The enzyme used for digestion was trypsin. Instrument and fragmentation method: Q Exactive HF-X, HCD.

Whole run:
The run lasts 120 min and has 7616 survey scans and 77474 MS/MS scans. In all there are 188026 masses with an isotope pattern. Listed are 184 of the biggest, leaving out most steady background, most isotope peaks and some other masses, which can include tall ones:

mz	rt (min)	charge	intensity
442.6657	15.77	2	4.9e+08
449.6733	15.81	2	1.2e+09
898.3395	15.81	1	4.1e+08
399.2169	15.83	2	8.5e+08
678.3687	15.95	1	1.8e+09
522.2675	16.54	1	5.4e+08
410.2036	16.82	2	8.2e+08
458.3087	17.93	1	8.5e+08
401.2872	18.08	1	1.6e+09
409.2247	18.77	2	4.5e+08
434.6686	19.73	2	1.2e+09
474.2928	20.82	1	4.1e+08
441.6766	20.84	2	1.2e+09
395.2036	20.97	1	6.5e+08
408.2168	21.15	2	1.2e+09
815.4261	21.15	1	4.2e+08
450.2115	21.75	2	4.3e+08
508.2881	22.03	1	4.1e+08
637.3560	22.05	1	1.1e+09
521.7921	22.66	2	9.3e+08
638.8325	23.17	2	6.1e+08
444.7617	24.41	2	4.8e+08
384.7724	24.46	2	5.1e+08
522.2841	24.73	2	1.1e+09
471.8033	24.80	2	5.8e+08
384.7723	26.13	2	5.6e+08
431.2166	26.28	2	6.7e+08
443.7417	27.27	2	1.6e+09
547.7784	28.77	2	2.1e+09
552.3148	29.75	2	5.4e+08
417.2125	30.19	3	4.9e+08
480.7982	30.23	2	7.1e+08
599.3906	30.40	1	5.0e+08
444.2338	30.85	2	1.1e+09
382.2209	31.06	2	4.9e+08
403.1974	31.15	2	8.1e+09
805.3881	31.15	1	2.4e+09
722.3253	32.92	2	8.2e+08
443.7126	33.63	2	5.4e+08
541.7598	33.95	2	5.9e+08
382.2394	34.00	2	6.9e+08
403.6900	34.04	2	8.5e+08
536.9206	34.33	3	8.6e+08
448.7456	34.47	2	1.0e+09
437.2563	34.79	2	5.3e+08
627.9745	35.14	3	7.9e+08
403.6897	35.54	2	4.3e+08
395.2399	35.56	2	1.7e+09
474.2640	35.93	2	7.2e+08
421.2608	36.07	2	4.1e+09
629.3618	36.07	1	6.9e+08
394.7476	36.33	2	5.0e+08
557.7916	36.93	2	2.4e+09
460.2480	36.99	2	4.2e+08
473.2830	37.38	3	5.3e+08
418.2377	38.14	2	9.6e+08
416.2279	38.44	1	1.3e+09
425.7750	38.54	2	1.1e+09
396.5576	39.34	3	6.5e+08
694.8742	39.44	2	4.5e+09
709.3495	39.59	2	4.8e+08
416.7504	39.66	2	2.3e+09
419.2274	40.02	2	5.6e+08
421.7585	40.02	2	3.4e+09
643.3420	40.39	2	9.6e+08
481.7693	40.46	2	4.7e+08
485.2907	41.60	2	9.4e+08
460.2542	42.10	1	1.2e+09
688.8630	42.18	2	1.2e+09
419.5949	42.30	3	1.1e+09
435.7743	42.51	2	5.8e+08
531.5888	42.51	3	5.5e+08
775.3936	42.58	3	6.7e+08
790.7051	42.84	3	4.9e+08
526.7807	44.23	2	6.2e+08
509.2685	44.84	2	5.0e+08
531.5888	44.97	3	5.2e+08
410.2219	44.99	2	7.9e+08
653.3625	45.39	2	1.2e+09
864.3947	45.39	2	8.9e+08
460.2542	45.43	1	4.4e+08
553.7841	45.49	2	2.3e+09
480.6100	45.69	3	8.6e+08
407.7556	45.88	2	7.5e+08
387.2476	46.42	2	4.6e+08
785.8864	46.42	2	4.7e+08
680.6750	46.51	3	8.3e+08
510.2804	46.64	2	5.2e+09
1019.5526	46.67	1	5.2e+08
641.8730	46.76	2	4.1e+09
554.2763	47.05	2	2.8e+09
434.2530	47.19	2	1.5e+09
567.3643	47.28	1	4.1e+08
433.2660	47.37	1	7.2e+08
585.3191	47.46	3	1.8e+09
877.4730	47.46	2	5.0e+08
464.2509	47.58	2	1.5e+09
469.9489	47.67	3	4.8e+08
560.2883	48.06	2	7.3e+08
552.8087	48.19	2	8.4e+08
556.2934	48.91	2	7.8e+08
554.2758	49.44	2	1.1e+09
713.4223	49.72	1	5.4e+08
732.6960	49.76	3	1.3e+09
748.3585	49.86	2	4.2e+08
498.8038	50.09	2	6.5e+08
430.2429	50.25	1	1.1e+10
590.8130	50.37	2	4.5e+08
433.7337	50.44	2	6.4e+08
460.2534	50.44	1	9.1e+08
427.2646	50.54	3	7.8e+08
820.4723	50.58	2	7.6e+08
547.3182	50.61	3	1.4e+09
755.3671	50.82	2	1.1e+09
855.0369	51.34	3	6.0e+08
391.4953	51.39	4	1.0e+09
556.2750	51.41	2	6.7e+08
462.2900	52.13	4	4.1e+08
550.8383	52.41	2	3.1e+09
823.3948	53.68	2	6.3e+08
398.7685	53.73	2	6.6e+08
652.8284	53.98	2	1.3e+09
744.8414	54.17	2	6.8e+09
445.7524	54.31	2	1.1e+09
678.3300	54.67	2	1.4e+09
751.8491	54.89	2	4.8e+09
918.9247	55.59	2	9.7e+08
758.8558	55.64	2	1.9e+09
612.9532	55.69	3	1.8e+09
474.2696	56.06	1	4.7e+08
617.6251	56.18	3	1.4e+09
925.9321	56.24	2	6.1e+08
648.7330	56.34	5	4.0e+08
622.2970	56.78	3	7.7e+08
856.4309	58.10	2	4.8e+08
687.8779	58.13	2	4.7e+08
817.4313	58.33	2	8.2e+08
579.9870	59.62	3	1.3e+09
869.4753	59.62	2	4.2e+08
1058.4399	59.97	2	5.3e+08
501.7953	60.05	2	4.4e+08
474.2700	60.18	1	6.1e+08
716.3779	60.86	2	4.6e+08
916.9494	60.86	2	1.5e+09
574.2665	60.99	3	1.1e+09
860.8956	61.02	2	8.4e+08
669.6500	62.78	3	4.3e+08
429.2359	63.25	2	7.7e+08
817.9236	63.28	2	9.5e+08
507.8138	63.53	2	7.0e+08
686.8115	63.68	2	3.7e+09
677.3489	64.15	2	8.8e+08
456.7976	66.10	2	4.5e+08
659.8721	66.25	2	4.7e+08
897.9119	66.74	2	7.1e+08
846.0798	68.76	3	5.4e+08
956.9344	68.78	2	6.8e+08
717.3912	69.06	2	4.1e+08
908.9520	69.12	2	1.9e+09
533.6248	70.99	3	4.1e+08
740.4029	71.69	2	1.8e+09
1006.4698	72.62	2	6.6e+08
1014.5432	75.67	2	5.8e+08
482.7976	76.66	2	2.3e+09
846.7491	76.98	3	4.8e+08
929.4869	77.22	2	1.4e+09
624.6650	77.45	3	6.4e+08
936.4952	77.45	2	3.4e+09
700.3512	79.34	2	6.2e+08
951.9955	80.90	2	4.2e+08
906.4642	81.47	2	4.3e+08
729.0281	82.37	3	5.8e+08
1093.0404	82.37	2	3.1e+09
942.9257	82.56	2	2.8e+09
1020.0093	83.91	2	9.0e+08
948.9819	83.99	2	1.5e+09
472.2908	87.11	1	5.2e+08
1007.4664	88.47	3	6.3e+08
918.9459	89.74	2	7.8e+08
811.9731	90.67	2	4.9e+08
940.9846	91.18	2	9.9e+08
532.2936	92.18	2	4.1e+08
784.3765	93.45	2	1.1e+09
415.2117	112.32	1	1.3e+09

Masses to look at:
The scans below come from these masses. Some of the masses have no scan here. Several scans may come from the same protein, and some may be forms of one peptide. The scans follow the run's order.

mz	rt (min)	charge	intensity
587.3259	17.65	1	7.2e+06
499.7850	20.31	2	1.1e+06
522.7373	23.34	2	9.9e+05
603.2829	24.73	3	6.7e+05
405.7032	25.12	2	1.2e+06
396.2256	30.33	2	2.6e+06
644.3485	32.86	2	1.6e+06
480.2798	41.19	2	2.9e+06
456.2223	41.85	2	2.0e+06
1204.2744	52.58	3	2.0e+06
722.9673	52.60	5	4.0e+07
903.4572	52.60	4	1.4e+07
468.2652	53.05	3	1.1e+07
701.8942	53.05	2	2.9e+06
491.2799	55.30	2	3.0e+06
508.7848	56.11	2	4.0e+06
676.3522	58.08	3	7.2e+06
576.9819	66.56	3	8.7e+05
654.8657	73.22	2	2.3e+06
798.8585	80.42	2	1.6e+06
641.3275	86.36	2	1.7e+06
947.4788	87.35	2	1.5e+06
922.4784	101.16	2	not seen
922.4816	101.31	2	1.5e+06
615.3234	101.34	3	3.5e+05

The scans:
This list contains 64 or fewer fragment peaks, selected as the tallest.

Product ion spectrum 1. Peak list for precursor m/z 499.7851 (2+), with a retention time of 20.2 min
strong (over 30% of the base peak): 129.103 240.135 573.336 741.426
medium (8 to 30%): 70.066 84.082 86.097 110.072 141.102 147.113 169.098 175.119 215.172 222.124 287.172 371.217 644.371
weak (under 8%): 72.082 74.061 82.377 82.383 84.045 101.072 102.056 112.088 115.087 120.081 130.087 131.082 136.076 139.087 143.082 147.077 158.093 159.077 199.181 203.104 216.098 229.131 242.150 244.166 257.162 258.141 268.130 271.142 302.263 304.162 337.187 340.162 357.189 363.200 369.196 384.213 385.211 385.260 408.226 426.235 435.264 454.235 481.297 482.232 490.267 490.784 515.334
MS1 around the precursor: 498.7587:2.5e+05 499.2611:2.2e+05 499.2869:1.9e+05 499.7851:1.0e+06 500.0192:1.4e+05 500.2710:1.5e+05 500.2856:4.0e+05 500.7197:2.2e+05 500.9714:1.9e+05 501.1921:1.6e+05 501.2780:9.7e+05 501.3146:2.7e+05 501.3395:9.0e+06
Matches:
- EKPAPITSR 0.95
Interpreted peaks:
741.426	y7
240.135	b2-H2O
573.336	y5
287.172	y5^2+
371.217	y7^2+
175.119	y1
169.098	internal PA
84.082	imm K-NH3
70.066	imm P
141.102	internal PA-CO
86.097	imm L/I
644.371	y6
490.784	precursor-H2O^2+
102.056	a1
158.093	y1-NH3
84.045	imm E-H2O
363.200	y3
408.226	b4-H2O
112.088	imm R-NH3
435.264	y8^2+
337.187	b3-H2O
426.235	b4
74.061	imm T

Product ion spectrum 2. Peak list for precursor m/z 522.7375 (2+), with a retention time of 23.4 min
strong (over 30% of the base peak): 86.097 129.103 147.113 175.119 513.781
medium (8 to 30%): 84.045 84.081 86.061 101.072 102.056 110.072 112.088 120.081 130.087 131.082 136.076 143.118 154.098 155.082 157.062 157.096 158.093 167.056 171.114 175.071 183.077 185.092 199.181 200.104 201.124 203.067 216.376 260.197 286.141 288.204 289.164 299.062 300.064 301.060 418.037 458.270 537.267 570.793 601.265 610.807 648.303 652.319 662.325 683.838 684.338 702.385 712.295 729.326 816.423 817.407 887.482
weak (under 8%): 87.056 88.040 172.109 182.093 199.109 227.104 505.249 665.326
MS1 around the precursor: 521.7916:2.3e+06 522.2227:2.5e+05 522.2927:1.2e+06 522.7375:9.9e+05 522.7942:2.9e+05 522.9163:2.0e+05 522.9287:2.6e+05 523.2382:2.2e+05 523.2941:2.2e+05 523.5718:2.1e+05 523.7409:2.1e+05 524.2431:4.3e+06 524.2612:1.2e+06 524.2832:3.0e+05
Matches:
- SDIQGSM[+15.9949]YK 0.85
- other 0.15
Interpreted peaks:
86.097	imm L/I
129.103	y1-H2O
147.113	y1
84.081	imm K-NH3
601.265	y5
537.267	y5-CH4SO
203.067	b2
101.072	imm Q
130.087	y1-NH3
712.295	y6-NH3
136.076	imm Y
729.326	y6
175.071	a2
84.045	imm Q-NH3
88.040	imm D
665.326	y6-CH4SO

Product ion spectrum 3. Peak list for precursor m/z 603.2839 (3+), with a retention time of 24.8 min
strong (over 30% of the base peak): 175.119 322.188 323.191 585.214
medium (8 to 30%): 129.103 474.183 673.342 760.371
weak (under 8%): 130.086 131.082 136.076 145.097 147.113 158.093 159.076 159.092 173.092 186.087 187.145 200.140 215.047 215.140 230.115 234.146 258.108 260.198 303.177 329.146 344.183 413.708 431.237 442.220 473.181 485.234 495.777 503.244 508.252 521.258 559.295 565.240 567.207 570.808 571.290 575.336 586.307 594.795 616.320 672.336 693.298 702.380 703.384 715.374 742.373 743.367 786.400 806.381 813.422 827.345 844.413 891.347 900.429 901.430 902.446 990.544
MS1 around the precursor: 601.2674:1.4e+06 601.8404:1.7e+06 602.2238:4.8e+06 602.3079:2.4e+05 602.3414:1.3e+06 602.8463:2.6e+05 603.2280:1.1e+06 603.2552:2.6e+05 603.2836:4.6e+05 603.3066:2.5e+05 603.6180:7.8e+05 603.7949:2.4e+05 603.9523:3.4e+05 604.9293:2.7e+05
Matches:
- DRLDATATGM[+15.9949]SGGQQQR 0.99
Interpreted peaks:
175.119	y1
760.371	y7
673.342	y6
743.367	b7
901.430	b9
571.290	b5
616.320	y5
442.220	b9-H2O^2+
431.237	y3
158.093	y1-NH3
672.336	b6
742.373	y7-H2O
303.177	y2
844.413	b8
559.295	y4
715.374	a7
900.429	y9-CH4SO
413.708	b8-H2O^2+
230.115	internal ATG

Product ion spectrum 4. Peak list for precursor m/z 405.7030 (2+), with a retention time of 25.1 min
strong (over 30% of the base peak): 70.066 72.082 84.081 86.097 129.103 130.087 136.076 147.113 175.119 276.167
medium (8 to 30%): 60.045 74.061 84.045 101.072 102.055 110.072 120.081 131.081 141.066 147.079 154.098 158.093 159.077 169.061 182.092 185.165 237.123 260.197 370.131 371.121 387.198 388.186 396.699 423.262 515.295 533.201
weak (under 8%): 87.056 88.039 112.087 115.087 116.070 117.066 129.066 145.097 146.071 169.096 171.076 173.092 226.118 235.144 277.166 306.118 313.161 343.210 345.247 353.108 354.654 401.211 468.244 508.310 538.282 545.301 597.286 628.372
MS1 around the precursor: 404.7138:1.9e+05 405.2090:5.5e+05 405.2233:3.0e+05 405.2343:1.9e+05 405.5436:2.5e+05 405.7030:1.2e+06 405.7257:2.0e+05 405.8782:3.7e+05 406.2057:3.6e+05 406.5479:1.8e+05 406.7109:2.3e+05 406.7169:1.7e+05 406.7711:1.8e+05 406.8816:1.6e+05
Matches:
- QGSDYLK 0.99
Interpreted peaks:
86.097	imm L/I
147.113	y1
129.103	y1-H2O
130.087	y1-NH3
136.076	imm Y
84.081	imm K-NH3
396.699	precursor-H2O^2+
260.197	y2
84.045	imm Q-NH3
158.093	a2
371.121	b4-NH3
101.072	a1
370.131	b4-H2O
60.045	imm S
533.201	b5-H2O
169.061	b2-NH3
423.262	y3
538.282	y4
88.039	imm D
313.161	y5^2+

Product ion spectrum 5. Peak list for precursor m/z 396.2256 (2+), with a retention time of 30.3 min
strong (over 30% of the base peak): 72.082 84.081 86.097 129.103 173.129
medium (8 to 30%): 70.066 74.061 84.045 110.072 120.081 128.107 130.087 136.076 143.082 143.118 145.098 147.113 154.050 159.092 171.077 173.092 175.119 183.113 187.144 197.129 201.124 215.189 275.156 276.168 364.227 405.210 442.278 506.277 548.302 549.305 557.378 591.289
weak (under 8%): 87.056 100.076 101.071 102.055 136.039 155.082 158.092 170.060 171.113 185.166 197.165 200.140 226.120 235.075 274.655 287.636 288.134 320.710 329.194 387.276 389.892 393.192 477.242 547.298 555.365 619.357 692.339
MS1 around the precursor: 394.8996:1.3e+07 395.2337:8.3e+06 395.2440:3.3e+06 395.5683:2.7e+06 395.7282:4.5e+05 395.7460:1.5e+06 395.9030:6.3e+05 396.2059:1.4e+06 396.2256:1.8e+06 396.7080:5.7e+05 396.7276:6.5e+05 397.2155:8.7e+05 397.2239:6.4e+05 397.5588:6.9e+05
Matches:
- SM[+15.9949]GIIVR 0.35
- M[+15.9949]SAVLVR 0.15
- other 0.50
The evidence is split between these peptides.
Interpreted peaks under the best match:
86.097	imm L/I
72.082	imm V
175.119	y1
557.378	y5
171.077	b2-CH4SO
364.227	precursor-CH4SO^2+
158.092	y1-NH3
235.075	b2
387.276	y3

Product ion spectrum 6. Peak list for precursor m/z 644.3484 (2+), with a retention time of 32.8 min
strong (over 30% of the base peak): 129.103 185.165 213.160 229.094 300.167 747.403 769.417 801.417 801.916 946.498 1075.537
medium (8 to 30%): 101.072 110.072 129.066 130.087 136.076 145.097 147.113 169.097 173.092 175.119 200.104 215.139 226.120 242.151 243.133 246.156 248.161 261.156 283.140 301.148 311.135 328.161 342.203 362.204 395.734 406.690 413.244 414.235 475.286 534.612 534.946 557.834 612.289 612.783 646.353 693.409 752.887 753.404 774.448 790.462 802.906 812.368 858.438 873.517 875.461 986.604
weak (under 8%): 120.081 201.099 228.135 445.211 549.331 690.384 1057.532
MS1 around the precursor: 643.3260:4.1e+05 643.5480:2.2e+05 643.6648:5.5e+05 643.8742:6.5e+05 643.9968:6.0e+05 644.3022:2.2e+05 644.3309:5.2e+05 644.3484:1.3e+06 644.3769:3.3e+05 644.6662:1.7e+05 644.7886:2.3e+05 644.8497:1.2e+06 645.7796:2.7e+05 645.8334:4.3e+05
Matches:
- VLEAQGSQLTNK 0.99
Interpreted peaks:
185.165	a2
213.160	b2
129.103	y1-H2O
747.403	y7
1075.537	y10
946.498	y9
101.072	imm Q
147.113	y1
342.203	b3
362.204	y3
261.156	y2
858.438	y8-NH3
875.461	y8
475.286	y4
130.087	y1-NH3
413.244	b4
690.384	y6
1057.532	y10-H2O

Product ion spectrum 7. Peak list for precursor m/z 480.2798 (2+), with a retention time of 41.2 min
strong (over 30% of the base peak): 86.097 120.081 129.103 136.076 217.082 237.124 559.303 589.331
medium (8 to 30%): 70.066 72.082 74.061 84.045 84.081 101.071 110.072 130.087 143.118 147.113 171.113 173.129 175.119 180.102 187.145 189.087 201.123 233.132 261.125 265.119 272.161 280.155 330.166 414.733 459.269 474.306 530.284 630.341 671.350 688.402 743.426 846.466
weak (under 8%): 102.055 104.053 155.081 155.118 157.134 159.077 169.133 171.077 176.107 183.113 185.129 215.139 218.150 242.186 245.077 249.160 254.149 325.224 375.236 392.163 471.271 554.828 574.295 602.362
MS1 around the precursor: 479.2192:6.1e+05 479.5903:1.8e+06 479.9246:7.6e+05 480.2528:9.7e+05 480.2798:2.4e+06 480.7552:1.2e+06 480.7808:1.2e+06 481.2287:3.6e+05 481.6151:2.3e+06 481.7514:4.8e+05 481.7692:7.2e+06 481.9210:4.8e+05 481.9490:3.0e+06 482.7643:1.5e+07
Matches:
- LGTVDVVTR 0.99
Interpreted peaks:
86.097	imm L/I
589.331	y5
175.119	y1
72.082	imm V
74.061	imm T
474.306	y4
414.733	y8-H2O^2+
688.402	y6
171.113	b2
846.466	y8
143.118	a2
272.161	b3
375.236	y3
254.149	b3-H2O
471.271	precursor-H2O^2+

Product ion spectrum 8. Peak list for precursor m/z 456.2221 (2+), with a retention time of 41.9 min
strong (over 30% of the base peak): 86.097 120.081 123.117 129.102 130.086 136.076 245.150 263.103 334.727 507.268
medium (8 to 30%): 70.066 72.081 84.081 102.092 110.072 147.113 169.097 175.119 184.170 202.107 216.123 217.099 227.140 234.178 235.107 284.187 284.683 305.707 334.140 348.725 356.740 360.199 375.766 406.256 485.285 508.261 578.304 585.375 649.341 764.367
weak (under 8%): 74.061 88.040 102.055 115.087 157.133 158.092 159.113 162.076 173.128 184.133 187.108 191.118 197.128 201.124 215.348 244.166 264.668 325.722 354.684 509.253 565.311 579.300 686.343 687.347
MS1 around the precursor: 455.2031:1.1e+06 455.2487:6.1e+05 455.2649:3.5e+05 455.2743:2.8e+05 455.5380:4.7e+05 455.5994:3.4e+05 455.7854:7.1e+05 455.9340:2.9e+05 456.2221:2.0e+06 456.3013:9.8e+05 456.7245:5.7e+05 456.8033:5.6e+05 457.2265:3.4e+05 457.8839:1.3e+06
Matches:
- FDAAFGGAR 0.99
Interpreted peaks:
120.081	imm F
263.103	b2
507.268	y5
175.119	y1
235.107	a2
649.341	y7
360.199	y4
334.140	b3
578.304	y6
764.367	y8
88.040	imm D
158.092	y1-NH3

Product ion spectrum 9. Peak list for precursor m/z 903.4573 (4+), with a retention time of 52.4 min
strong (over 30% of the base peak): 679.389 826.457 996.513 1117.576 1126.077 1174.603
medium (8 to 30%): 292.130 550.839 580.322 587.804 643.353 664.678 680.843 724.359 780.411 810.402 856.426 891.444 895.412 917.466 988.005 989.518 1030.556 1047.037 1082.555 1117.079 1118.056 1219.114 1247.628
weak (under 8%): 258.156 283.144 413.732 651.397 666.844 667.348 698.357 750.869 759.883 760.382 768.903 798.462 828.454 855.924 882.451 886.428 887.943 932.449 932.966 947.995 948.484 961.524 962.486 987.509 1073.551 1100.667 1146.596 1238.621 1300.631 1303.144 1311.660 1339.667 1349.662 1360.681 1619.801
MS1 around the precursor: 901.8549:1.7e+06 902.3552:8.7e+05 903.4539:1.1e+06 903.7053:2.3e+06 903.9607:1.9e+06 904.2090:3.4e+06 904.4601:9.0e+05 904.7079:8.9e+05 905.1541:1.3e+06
Matches:
- RTPPAGVFYQGWSATPIANGSLGHDIHHPRGDAK 0.99
Interpreted peaks:
996.513	y19^2+
826.457	b8
679.389	b7
1126.077	y22^2+
1174.603	b11
1117.576	b10
1047.037	y20^2+
1082.555	y21^2+
1247.628	y24^2+
643.353	y6
989.518	b9
891.444	y17^2+
587.804	b11^2+
1030.556	y9
988.005	y19-NH3^2+
664.678	y19^3+
780.411	y7
1219.114	y23^2+
580.322	b6
724.359	b13^2+
856.426	y16^2+ M+1
680.843	b12^2+
292.130	internal YQ
810.402	b15^2+
917.466	y8
855.924	y16^2+
258.156	b2
750.869	b14-H2O^2+
987.509	y19-H2O^2+
798.462	a8
1619.801	b15
1360.681	b12
651.397	a7
413.732	b8^2+
1303.144	y25-NH3^2+
1238.621	y24-H2O^2+
961.524	a9
760.382	b14^2+ M+1
759.883	b14^2+
1311.660	y25^2+
1339.667	y12
698.357	y20^3+
947.995	y18^2+
1073.551	y21-H2O^2+

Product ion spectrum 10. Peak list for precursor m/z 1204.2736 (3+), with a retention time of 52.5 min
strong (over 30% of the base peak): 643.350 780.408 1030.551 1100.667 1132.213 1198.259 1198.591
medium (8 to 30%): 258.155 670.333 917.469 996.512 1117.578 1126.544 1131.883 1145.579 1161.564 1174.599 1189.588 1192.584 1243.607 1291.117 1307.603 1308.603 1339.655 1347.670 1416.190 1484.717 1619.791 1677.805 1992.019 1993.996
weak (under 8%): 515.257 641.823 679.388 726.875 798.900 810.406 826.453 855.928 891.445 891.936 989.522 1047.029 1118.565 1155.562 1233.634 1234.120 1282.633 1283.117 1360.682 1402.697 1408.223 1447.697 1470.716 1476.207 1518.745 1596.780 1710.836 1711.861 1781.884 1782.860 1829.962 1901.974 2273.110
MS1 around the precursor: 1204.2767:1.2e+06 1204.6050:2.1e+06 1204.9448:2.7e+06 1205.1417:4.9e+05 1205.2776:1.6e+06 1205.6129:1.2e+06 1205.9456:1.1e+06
Same neutral mass as scan 9, at another charge and at about the same time. The peaks in common include that scan's y7, y8, y9, y12, y16^2+, y17^2+, y19^2+ and y20^2+.
Matches:
- RTPPAGVFYQGWSATPIANGSLGHDIHHPRGDAK 0.99
Interpreted peaks:
1198.591	precursor-NH3^3+
643.350	y6
1198.259	precursor-H2O^3+
780.408	y7
1030.551	y9
1619.791	b15
996.512	y19^2+
1291.117	b25^2+
1484.717	b28^2+
917.469	y8
1416.190	b27^2+
1992.019	y19
1145.579	y10
1339.655	y12
258.155	b2
670.333	y12^2+
1347.670	b26^2+
1117.578	b10
1174.599	b11
1282.633	y11
1518.745	b14
798.900	y15^2+
1781.884	y17
891.445	y17^2+
679.388	b7
1710.836	y16
641.823	y11^2+
1596.780	y15
1360.682	b12
826.453	b8
810.406	b15^2+
989.522	b9
855.928	y16^2+
726.875	y13^2+
1476.207	b28-NH3^2+
1047.029	y20^2+
1447.697	b13

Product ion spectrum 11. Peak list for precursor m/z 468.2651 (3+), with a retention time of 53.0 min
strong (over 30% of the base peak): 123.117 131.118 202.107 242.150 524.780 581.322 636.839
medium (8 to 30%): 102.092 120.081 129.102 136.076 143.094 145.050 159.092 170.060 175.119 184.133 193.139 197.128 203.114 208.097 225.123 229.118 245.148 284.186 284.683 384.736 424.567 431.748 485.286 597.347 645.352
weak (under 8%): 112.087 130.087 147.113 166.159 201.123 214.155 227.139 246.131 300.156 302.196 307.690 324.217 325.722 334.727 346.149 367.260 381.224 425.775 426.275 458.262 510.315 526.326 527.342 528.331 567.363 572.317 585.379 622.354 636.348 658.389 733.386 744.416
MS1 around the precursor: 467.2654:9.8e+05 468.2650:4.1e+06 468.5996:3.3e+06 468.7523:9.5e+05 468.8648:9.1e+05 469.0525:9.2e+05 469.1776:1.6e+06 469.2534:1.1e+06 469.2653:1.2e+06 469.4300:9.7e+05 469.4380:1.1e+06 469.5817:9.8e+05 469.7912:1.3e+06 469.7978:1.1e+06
Matches:
- LQLDATFSPVRR 0.99
Interpreted peaks:
581.322	y10^2+
524.780	y9^2+
242.150	b2
636.839	y11-NH3^2+
175.119	y1
120.081	imm F
645.352	y11^2+
225.123	b2-NH3
431.748	y7^2+
229.118	internal LD
597.347	y5-NH3
197.128	internal PV
214.155	a2
744.416	y6-NH3
201.123	internal LD-CO
510.315	y4-NH3
636.348	y11-H2O^2+
381.224	y6^2+
527.342	y4
458.262	y8-H2O^2+
112.087	imm R-NH3
300.156	internal LDA
307.690	y5^2+
572.317	y10-H2O^2+

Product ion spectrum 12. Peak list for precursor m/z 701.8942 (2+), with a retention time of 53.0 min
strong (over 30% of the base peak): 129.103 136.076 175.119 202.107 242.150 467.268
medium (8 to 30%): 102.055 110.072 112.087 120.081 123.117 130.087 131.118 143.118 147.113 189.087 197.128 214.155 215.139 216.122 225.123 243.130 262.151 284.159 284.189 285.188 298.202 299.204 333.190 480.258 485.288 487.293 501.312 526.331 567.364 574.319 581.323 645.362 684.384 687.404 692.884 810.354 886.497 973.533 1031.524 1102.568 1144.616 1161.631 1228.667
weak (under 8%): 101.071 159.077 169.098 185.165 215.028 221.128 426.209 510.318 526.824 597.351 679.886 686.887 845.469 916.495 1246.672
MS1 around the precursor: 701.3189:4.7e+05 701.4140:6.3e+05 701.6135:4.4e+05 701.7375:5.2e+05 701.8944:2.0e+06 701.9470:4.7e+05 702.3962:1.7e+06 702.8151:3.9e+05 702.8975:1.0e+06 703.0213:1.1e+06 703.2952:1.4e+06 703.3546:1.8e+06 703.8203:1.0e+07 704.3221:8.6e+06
Same neutral mass as scan 11, in a different charge state and at about the same time. Recurring here: that scan's b2, y1 and y10^2+.
Matches:
- LQLDATFSPVRR 0.90
Interpreted peaks:
467.268	y8^2+
175.119	y1
242.150	b2
120.081	imm F
692.884	precursor-H2O^2+
214.155	a2
225.123	b2-NH3
1144.616	y10-NH3
1228.667	b11
581.323	y10^2+
1031.524	y9-NH3
112.087	imm R-NH3
284.159	internal SPV
1161.631	y10
510.318	y4-NH3
101.071	imm Q
916.495	y8-NH3
845.469	y7-NH3
597.351	y5-NH3

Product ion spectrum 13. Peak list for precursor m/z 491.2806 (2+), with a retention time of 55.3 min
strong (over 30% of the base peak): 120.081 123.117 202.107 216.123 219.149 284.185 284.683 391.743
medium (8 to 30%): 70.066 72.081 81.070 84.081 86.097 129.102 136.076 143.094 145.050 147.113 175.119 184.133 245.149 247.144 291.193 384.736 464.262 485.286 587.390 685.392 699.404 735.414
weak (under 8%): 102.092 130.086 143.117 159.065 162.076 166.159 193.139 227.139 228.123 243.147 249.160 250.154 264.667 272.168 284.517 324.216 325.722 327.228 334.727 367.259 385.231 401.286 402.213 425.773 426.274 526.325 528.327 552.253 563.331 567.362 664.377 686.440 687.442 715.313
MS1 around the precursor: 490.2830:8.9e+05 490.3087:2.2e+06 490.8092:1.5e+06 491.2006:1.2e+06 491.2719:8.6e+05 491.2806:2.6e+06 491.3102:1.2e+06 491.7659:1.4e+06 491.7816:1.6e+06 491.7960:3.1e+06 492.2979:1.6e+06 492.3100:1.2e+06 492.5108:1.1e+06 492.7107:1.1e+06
Matches:
- FVATVFAAR 0.99
Interpreted peaks:
120.081	imm F
219.149	a2
735.414	y7
72.081	imm V
247.144	b2
175.119	y1
464.262	y4
664.377	y6
563.331	y5

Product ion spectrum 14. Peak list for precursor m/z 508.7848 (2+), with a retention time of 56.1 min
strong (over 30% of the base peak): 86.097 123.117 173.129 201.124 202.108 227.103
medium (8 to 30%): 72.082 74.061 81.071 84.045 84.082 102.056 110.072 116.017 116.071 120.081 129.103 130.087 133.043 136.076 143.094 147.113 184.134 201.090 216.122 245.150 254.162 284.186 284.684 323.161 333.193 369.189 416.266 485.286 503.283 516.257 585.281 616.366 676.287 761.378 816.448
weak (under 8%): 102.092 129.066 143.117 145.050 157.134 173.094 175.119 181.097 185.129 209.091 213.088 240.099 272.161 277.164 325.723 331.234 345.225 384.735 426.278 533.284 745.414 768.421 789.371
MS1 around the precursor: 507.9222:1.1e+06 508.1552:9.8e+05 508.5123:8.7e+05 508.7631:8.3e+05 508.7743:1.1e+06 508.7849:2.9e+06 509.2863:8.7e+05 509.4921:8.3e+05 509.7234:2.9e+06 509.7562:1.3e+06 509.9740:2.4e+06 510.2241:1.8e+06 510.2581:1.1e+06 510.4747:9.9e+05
Matches:
- SLAEIGDALK 0.99
Interpreted peaks:
173.129	a2
86.097	imm L/I
201.124	b2
129.103	y1-H2O
816.448	y8
84.082	imm K-NH3
147.113	y1
616.366	y6
102.056	imm E
503.283	y5
84.045	imm E-H2O
130.087	y1-NH3
272.161	b3
331.234	y3
745.414	y7

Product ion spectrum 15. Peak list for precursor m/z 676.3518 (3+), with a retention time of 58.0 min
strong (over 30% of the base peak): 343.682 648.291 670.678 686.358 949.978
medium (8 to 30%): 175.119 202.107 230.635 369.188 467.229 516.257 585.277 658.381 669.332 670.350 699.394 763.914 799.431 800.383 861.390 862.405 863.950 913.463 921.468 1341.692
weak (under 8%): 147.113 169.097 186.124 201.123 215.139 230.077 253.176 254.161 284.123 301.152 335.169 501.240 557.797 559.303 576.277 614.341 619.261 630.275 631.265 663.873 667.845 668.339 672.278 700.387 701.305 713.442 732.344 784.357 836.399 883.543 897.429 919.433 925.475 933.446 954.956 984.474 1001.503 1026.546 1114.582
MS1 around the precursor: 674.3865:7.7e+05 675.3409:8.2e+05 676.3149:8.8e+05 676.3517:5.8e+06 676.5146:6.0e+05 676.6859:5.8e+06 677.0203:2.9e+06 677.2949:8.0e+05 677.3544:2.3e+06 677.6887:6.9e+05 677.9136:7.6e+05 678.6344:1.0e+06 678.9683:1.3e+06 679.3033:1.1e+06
Matches:
- KGDEAEAVILSIDPERER 0.99
Interpreted peaks:
343.682	y5^2+
949.978	y17^2+
686.358	y5
670.678	precursor-NH3^3+
799.431	y14^2+
175.119	y1
863.950	y15^2+
800.383	b8
921.468	y16^2+
699.394	y12^2+
763.914	y13^2+
913.463	b9
1341.692	b13
669.332	y5-NH3
670.350	precursor-H2O^3+
230.635	y3^2+
301.152	b3
701.305	b7
614.341	y10^2+
784.357	y6-NH3
663.873	y11^2+
557.797	y9^2+
984.474	y8-NH3
630.275	b6
186.124	b2
1001.503	y8
335.169	y5-NH3^2+
1114.582	y9
201.123	internal LS
1026.546	b10
169.097	b2-NH3
284.123	b3-NH3

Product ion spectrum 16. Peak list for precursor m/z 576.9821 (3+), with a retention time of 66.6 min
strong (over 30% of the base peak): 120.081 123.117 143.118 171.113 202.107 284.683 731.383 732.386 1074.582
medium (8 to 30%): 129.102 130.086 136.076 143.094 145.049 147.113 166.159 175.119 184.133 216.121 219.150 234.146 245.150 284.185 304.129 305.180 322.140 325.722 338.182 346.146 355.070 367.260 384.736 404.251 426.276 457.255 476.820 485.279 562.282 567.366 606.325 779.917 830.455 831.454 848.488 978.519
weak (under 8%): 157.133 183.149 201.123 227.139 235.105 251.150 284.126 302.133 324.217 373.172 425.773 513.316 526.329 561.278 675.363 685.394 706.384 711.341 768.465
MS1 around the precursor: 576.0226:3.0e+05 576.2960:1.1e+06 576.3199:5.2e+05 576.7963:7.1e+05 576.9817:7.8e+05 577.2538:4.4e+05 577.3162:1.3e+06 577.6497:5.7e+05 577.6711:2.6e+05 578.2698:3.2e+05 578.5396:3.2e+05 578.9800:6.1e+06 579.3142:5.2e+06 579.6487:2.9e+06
Matches:
- AVFSLHPEPFTVVASK 0.99
Interpreted peaks:
120.081	imm F
143.118	a2
1074.582	y10
171.113	b2
779.917	y14^2+
831.454	y8-NH3
129.102	y1-H2O
234.146	y2
147.113	y1
305.180	y3
848.488	y8
338.182	internal SLH
606.325	y11^2+
404.251	y4
130.086	y1-NH3
706.384	y13^2+

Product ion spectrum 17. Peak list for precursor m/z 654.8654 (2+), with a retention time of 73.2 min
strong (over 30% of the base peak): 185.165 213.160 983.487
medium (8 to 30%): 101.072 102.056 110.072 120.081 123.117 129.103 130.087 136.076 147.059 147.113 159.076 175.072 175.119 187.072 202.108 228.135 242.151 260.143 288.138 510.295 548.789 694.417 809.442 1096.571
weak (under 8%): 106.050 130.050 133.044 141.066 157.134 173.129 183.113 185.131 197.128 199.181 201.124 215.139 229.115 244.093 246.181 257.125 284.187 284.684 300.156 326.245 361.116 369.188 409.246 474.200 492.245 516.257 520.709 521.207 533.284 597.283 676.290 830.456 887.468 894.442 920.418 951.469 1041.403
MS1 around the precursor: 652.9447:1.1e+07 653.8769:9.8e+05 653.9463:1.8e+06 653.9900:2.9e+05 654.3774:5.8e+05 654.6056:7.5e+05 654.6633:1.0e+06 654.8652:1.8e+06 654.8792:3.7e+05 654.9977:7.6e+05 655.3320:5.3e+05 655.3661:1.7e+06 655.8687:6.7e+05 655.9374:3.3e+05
Matches:
- LVLC[+71.0371]DALTYVK 0.90
Interpreted peaks:
185.165	a2
213.160	b2
983.487	y8
1096.571	y9
136.076	imm Y
129.103	y1-H2O
809.442	y7
147.113	y1
187.072	internal DA
260.143	internal LC[+71.0371]-CO
510.295	y4
130.087	y1-NH3
159.076	internal DA-CO
694.417	y6
548.789	y9^2+
288.138	internal LC[+71.0371]
157.134	internal AL-CO
409.246	y3
246.181	y2
474.200	internal LC[+71.0371]DA
361.116	internal C[+71.0371]DA
300.156	internal DAL
492.245	y8^2+
215.139	internal LT
185.131	internal AL
326.245	b3
197.128	internal LT-H2O

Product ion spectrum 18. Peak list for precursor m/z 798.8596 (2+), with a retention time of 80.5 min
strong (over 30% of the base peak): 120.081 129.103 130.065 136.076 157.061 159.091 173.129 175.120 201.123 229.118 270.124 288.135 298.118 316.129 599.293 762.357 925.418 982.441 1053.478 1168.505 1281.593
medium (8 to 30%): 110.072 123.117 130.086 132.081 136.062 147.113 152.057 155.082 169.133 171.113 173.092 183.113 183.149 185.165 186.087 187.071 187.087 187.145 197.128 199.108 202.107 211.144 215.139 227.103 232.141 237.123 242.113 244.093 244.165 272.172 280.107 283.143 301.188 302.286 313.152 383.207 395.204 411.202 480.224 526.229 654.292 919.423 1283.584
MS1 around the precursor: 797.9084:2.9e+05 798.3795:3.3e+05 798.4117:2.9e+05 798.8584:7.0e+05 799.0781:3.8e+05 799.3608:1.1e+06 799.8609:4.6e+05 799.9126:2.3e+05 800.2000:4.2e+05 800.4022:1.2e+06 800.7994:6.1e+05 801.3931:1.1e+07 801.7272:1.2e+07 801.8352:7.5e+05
Matches:
- EWLDAGYYGFYGR 0.99
Interpreted peaks:
1168.505	y10
982.441	y8
288.135	a2
120.081	imm F
298.118	b2-H2O
136.076	imm Y
762.357	y6
1053.478	y9
316.129	b2
1281.593	y11
599.293	y5
175.120	y1
201.123	internal LD-CO
229.118	internal LD
159.091	imm W
925.418	y7
411.202	b3-H2O
395.204	y3
232.141	y2
526.229	b4-H2O
654.292	b6-H2O
244.093	internal DAG
187.071	internal DA

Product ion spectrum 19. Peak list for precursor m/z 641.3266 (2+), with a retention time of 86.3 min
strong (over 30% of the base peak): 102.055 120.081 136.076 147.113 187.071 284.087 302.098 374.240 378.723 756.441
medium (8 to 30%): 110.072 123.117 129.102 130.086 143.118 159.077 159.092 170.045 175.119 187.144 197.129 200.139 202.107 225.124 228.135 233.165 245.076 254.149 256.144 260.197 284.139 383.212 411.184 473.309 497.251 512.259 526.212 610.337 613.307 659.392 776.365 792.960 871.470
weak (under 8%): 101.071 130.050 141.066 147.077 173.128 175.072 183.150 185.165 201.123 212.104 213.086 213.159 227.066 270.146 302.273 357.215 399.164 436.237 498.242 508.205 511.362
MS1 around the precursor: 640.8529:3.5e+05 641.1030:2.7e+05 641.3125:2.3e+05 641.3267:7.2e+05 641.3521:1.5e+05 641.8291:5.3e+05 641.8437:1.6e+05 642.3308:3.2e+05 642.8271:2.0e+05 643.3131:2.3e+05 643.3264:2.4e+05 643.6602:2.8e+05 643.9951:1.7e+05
Matches:
- [-17.0265]-QLGEDPWVNIK 0.99
Interpreted peaks:
756.441	y6
374.240	y3
302.098	internal GED
147.113	y1
284.087	internal GED-H2O
378.723	y6^2+
102.055	imm E
473.309	y4
129.102	y1-H2O
225.124	b2
871.470	y7
197.129	a2
659.392	y5
130.086	y1-NH3
497.251	internal PWVN
159.092	imm W
610.337	internal PWVNI
260.197	y2
254.149	a3
411.184	b4
526.212	b5
508.205	b5-H2O
357.215	y3-NH3
101.071	imm Q
399.164	internal DPW
436.237	y7^2+

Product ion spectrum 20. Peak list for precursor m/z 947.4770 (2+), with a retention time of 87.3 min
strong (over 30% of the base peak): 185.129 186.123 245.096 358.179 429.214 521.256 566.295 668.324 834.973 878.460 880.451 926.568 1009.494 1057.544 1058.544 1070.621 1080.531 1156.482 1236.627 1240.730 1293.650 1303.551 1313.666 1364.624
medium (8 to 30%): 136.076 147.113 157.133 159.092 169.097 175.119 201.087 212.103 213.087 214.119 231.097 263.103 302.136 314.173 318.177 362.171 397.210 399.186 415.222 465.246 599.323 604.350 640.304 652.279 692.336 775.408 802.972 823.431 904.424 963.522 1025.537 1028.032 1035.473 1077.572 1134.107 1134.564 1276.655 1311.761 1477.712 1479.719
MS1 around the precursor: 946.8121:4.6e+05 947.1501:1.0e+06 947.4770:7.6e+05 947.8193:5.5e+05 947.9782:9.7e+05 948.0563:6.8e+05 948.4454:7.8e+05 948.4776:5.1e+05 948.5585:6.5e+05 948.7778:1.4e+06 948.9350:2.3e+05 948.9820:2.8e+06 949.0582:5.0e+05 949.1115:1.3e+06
Matches:
- LAETWGPNFPIFGDTTK 0.99
Interpreted peaks:
878.460	y8
1293.650	y12
1236.627	y11
185.129	b2
668.324	y6
521.256	y5
640.304	b6-H2O
159.092	imm W
1479.719	y13
147.113	y1
1025.537	y9
415.222	b4
314.173	b3
397.210	b4-H2O
157.133	a2
302.136	internal AET
Further peaks fit a co-eluting peptide: VGPNSGQSEGAGDFVFDVAEGGSLTFNGK, charge 3, m/z 948.44; its peaks: y3 318.177, y4 465.246, y5 566.295, y8 823.431, y9 880.451, y10 1009.494, y11 1080.531, b13 1156.482, b14 1303.551

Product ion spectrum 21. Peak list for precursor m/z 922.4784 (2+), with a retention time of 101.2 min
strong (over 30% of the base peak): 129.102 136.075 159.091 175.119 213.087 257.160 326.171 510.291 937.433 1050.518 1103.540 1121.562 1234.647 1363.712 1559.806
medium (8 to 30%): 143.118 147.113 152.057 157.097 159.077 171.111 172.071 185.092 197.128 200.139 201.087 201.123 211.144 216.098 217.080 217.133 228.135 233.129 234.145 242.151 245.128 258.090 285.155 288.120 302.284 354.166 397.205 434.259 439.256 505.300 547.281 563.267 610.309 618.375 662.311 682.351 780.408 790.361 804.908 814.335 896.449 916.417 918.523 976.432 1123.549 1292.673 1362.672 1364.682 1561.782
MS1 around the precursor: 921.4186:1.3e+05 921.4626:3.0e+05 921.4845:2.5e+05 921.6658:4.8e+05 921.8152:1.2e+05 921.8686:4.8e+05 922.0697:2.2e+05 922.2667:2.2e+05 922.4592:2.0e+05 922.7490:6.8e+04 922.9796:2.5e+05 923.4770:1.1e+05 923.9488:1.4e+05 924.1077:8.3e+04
Matches:
- GGGIPDLIAIFQDASGNAK 0.99
Interpreted peaks:
1121.562	y11
326.171	internal IPD
937.433	y9
257.160	a4
129.102	y1-H2O
1559.806	y15
510.291	internal PDLIA
1050.518	y10
1234.647	y12
1103.540	y11-H2O
790.361	y8
201.123	y2-NH3
147.113	y1
662.311	y7
439.256	internal IPDL
610.309	b7
228.135	internal GGI
547.281	y6
200.139	y2-H2O
172.071	b3
285.155	b4
216.098	internal ASG
780.408	y15^2+

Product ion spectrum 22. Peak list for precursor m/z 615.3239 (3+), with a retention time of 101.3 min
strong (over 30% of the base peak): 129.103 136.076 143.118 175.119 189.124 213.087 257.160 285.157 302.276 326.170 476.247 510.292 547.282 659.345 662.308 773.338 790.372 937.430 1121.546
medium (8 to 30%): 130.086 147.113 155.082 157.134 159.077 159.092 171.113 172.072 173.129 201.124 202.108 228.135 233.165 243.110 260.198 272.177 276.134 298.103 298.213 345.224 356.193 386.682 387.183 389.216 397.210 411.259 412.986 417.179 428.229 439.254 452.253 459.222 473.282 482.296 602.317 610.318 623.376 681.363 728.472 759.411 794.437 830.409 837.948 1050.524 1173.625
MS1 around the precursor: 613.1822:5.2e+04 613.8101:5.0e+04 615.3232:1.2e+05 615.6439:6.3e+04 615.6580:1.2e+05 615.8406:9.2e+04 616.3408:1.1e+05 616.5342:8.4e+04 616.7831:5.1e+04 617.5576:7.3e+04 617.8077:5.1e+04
Same neutral mass as scan 21, at another charge and at about the same time. The peaks in common include that scan's b7, y1, y6, y7, y8, y9, y10 and y11.
Matches:
- GGGIPDLIAIFQDASGNAK 0.99
Interpreted peaks:
326.170	internal IPD
257.160	a4
662.308	y7
937.430	y9
510.292	internal PDLIA
547.282	y6
476.247	y5
790.372	y8
129.103	y1-H2O
773.338	y8-NH3
285.157	b4
1121.546	y11
389.216	y4
1050.524	y10
172.072	b3
439.254	internal IPDL
243.110	internal GNA
147.113	y1
623.376	internal PDLIAI
130.086	y1-NH3
228.135	internal GGI
201.124	y2-NH3
794.437	b9
459.222	y5-NH3
298.213	internal LIA
610.318	b7
386.682	y8-H2O^2+

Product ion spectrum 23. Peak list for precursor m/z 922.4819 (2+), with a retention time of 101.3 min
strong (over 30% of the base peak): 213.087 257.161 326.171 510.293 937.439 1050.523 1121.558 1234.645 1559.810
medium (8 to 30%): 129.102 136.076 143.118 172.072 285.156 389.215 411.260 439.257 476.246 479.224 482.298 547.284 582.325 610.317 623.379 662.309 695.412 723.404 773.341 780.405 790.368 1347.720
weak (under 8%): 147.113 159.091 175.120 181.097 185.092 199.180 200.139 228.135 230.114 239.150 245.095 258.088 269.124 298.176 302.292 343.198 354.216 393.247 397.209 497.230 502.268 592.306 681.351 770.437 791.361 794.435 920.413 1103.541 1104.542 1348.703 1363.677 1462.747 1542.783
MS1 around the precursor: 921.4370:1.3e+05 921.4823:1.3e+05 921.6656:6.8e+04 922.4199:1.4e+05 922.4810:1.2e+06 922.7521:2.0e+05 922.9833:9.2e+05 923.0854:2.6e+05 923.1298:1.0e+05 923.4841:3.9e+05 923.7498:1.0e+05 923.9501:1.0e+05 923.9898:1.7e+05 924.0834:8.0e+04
Same neutral mass as scan 22, at another charge and at about the same time. Recurring here: scan 22's y4, y5, y6, y7, y8, y9, y10 and y11.
Matches:
- GGGIPDLIAIFQDASGNAK 0.99
Interpreted peaks:
1121.558	y11
937.439	y9
1559.810	y15
326.171	internal IPD
257.161	a4
1050.523	y10
510.293	internal PDLIA
1234.645	y12
213.087	internal PD
439.257	internal IPDL
285.156	b4
610.317	b7
662.309	y7
790.368	y8
547.284	y6
623.379	internal PDLIAI
780.405	y15^2+
476.246	y5
582.325	a7
129.102	y1-H2O
479.224	b6-H2O
723.404	b8
1347.720	y13
773.341	y8-NH3
389.215	y4
695.412	a8
172.072	b3
497.230	b6
1462.747	y14
147.113	y1
1104.542	y11-NH3
794.435	b9
185.092	internal PD-CO
592.306	b7-H2O
1103.541	y11-H2O
200.139	y2-H2O
228.135	internal GGI
1542.783	y15-NH3
920.413	y9-NH3

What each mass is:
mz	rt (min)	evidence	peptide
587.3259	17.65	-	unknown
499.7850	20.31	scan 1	EKPAPITSR
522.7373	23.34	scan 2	SDIQGSM[+15.9949]YK
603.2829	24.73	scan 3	DRLDATATGM[+15.9949]SGGQQQR
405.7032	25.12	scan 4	QGSDYLK
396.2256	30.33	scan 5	SM[+15.9949]GIIVR (only a guess)
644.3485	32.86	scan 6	VLEAQGSQLTNK
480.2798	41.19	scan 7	LGTVDVVTR
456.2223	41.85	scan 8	FDAAFGGAR
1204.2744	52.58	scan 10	RTPPAGVFYQGWSATPIANGSLGHDIHHPRGDAK
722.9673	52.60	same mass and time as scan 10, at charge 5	RTPPAGVFYQGWSATPIANGSLGHDIHHPRGDAK
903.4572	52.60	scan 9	RTPPAGVFYQGWSATPIANGSLGHDIHHPRGDAK
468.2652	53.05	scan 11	LQLDATFSPVRR
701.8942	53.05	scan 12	LQLDATFSPVRR
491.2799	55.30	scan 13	FVATVFAAR
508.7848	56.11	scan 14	SLAEIGDALK
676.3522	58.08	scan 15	KGDEAEAVILSIDPERER
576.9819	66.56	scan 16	AVFSLHPEPFTVVASK
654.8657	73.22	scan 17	LVLC[+71.0371]DALTYVK
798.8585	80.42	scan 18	EWLDAGYYGFYGR
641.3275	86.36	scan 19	[-17.0265]-QLGEDPWVNIK
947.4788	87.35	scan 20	LAETWGPNFPIFGDTTK
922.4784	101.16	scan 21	GGGIPDLIAIFQDASGNAK
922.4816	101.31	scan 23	GGGIPDLIAIFQDASGNAK
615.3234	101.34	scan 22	GGGIPDLIAIFQDASGNAK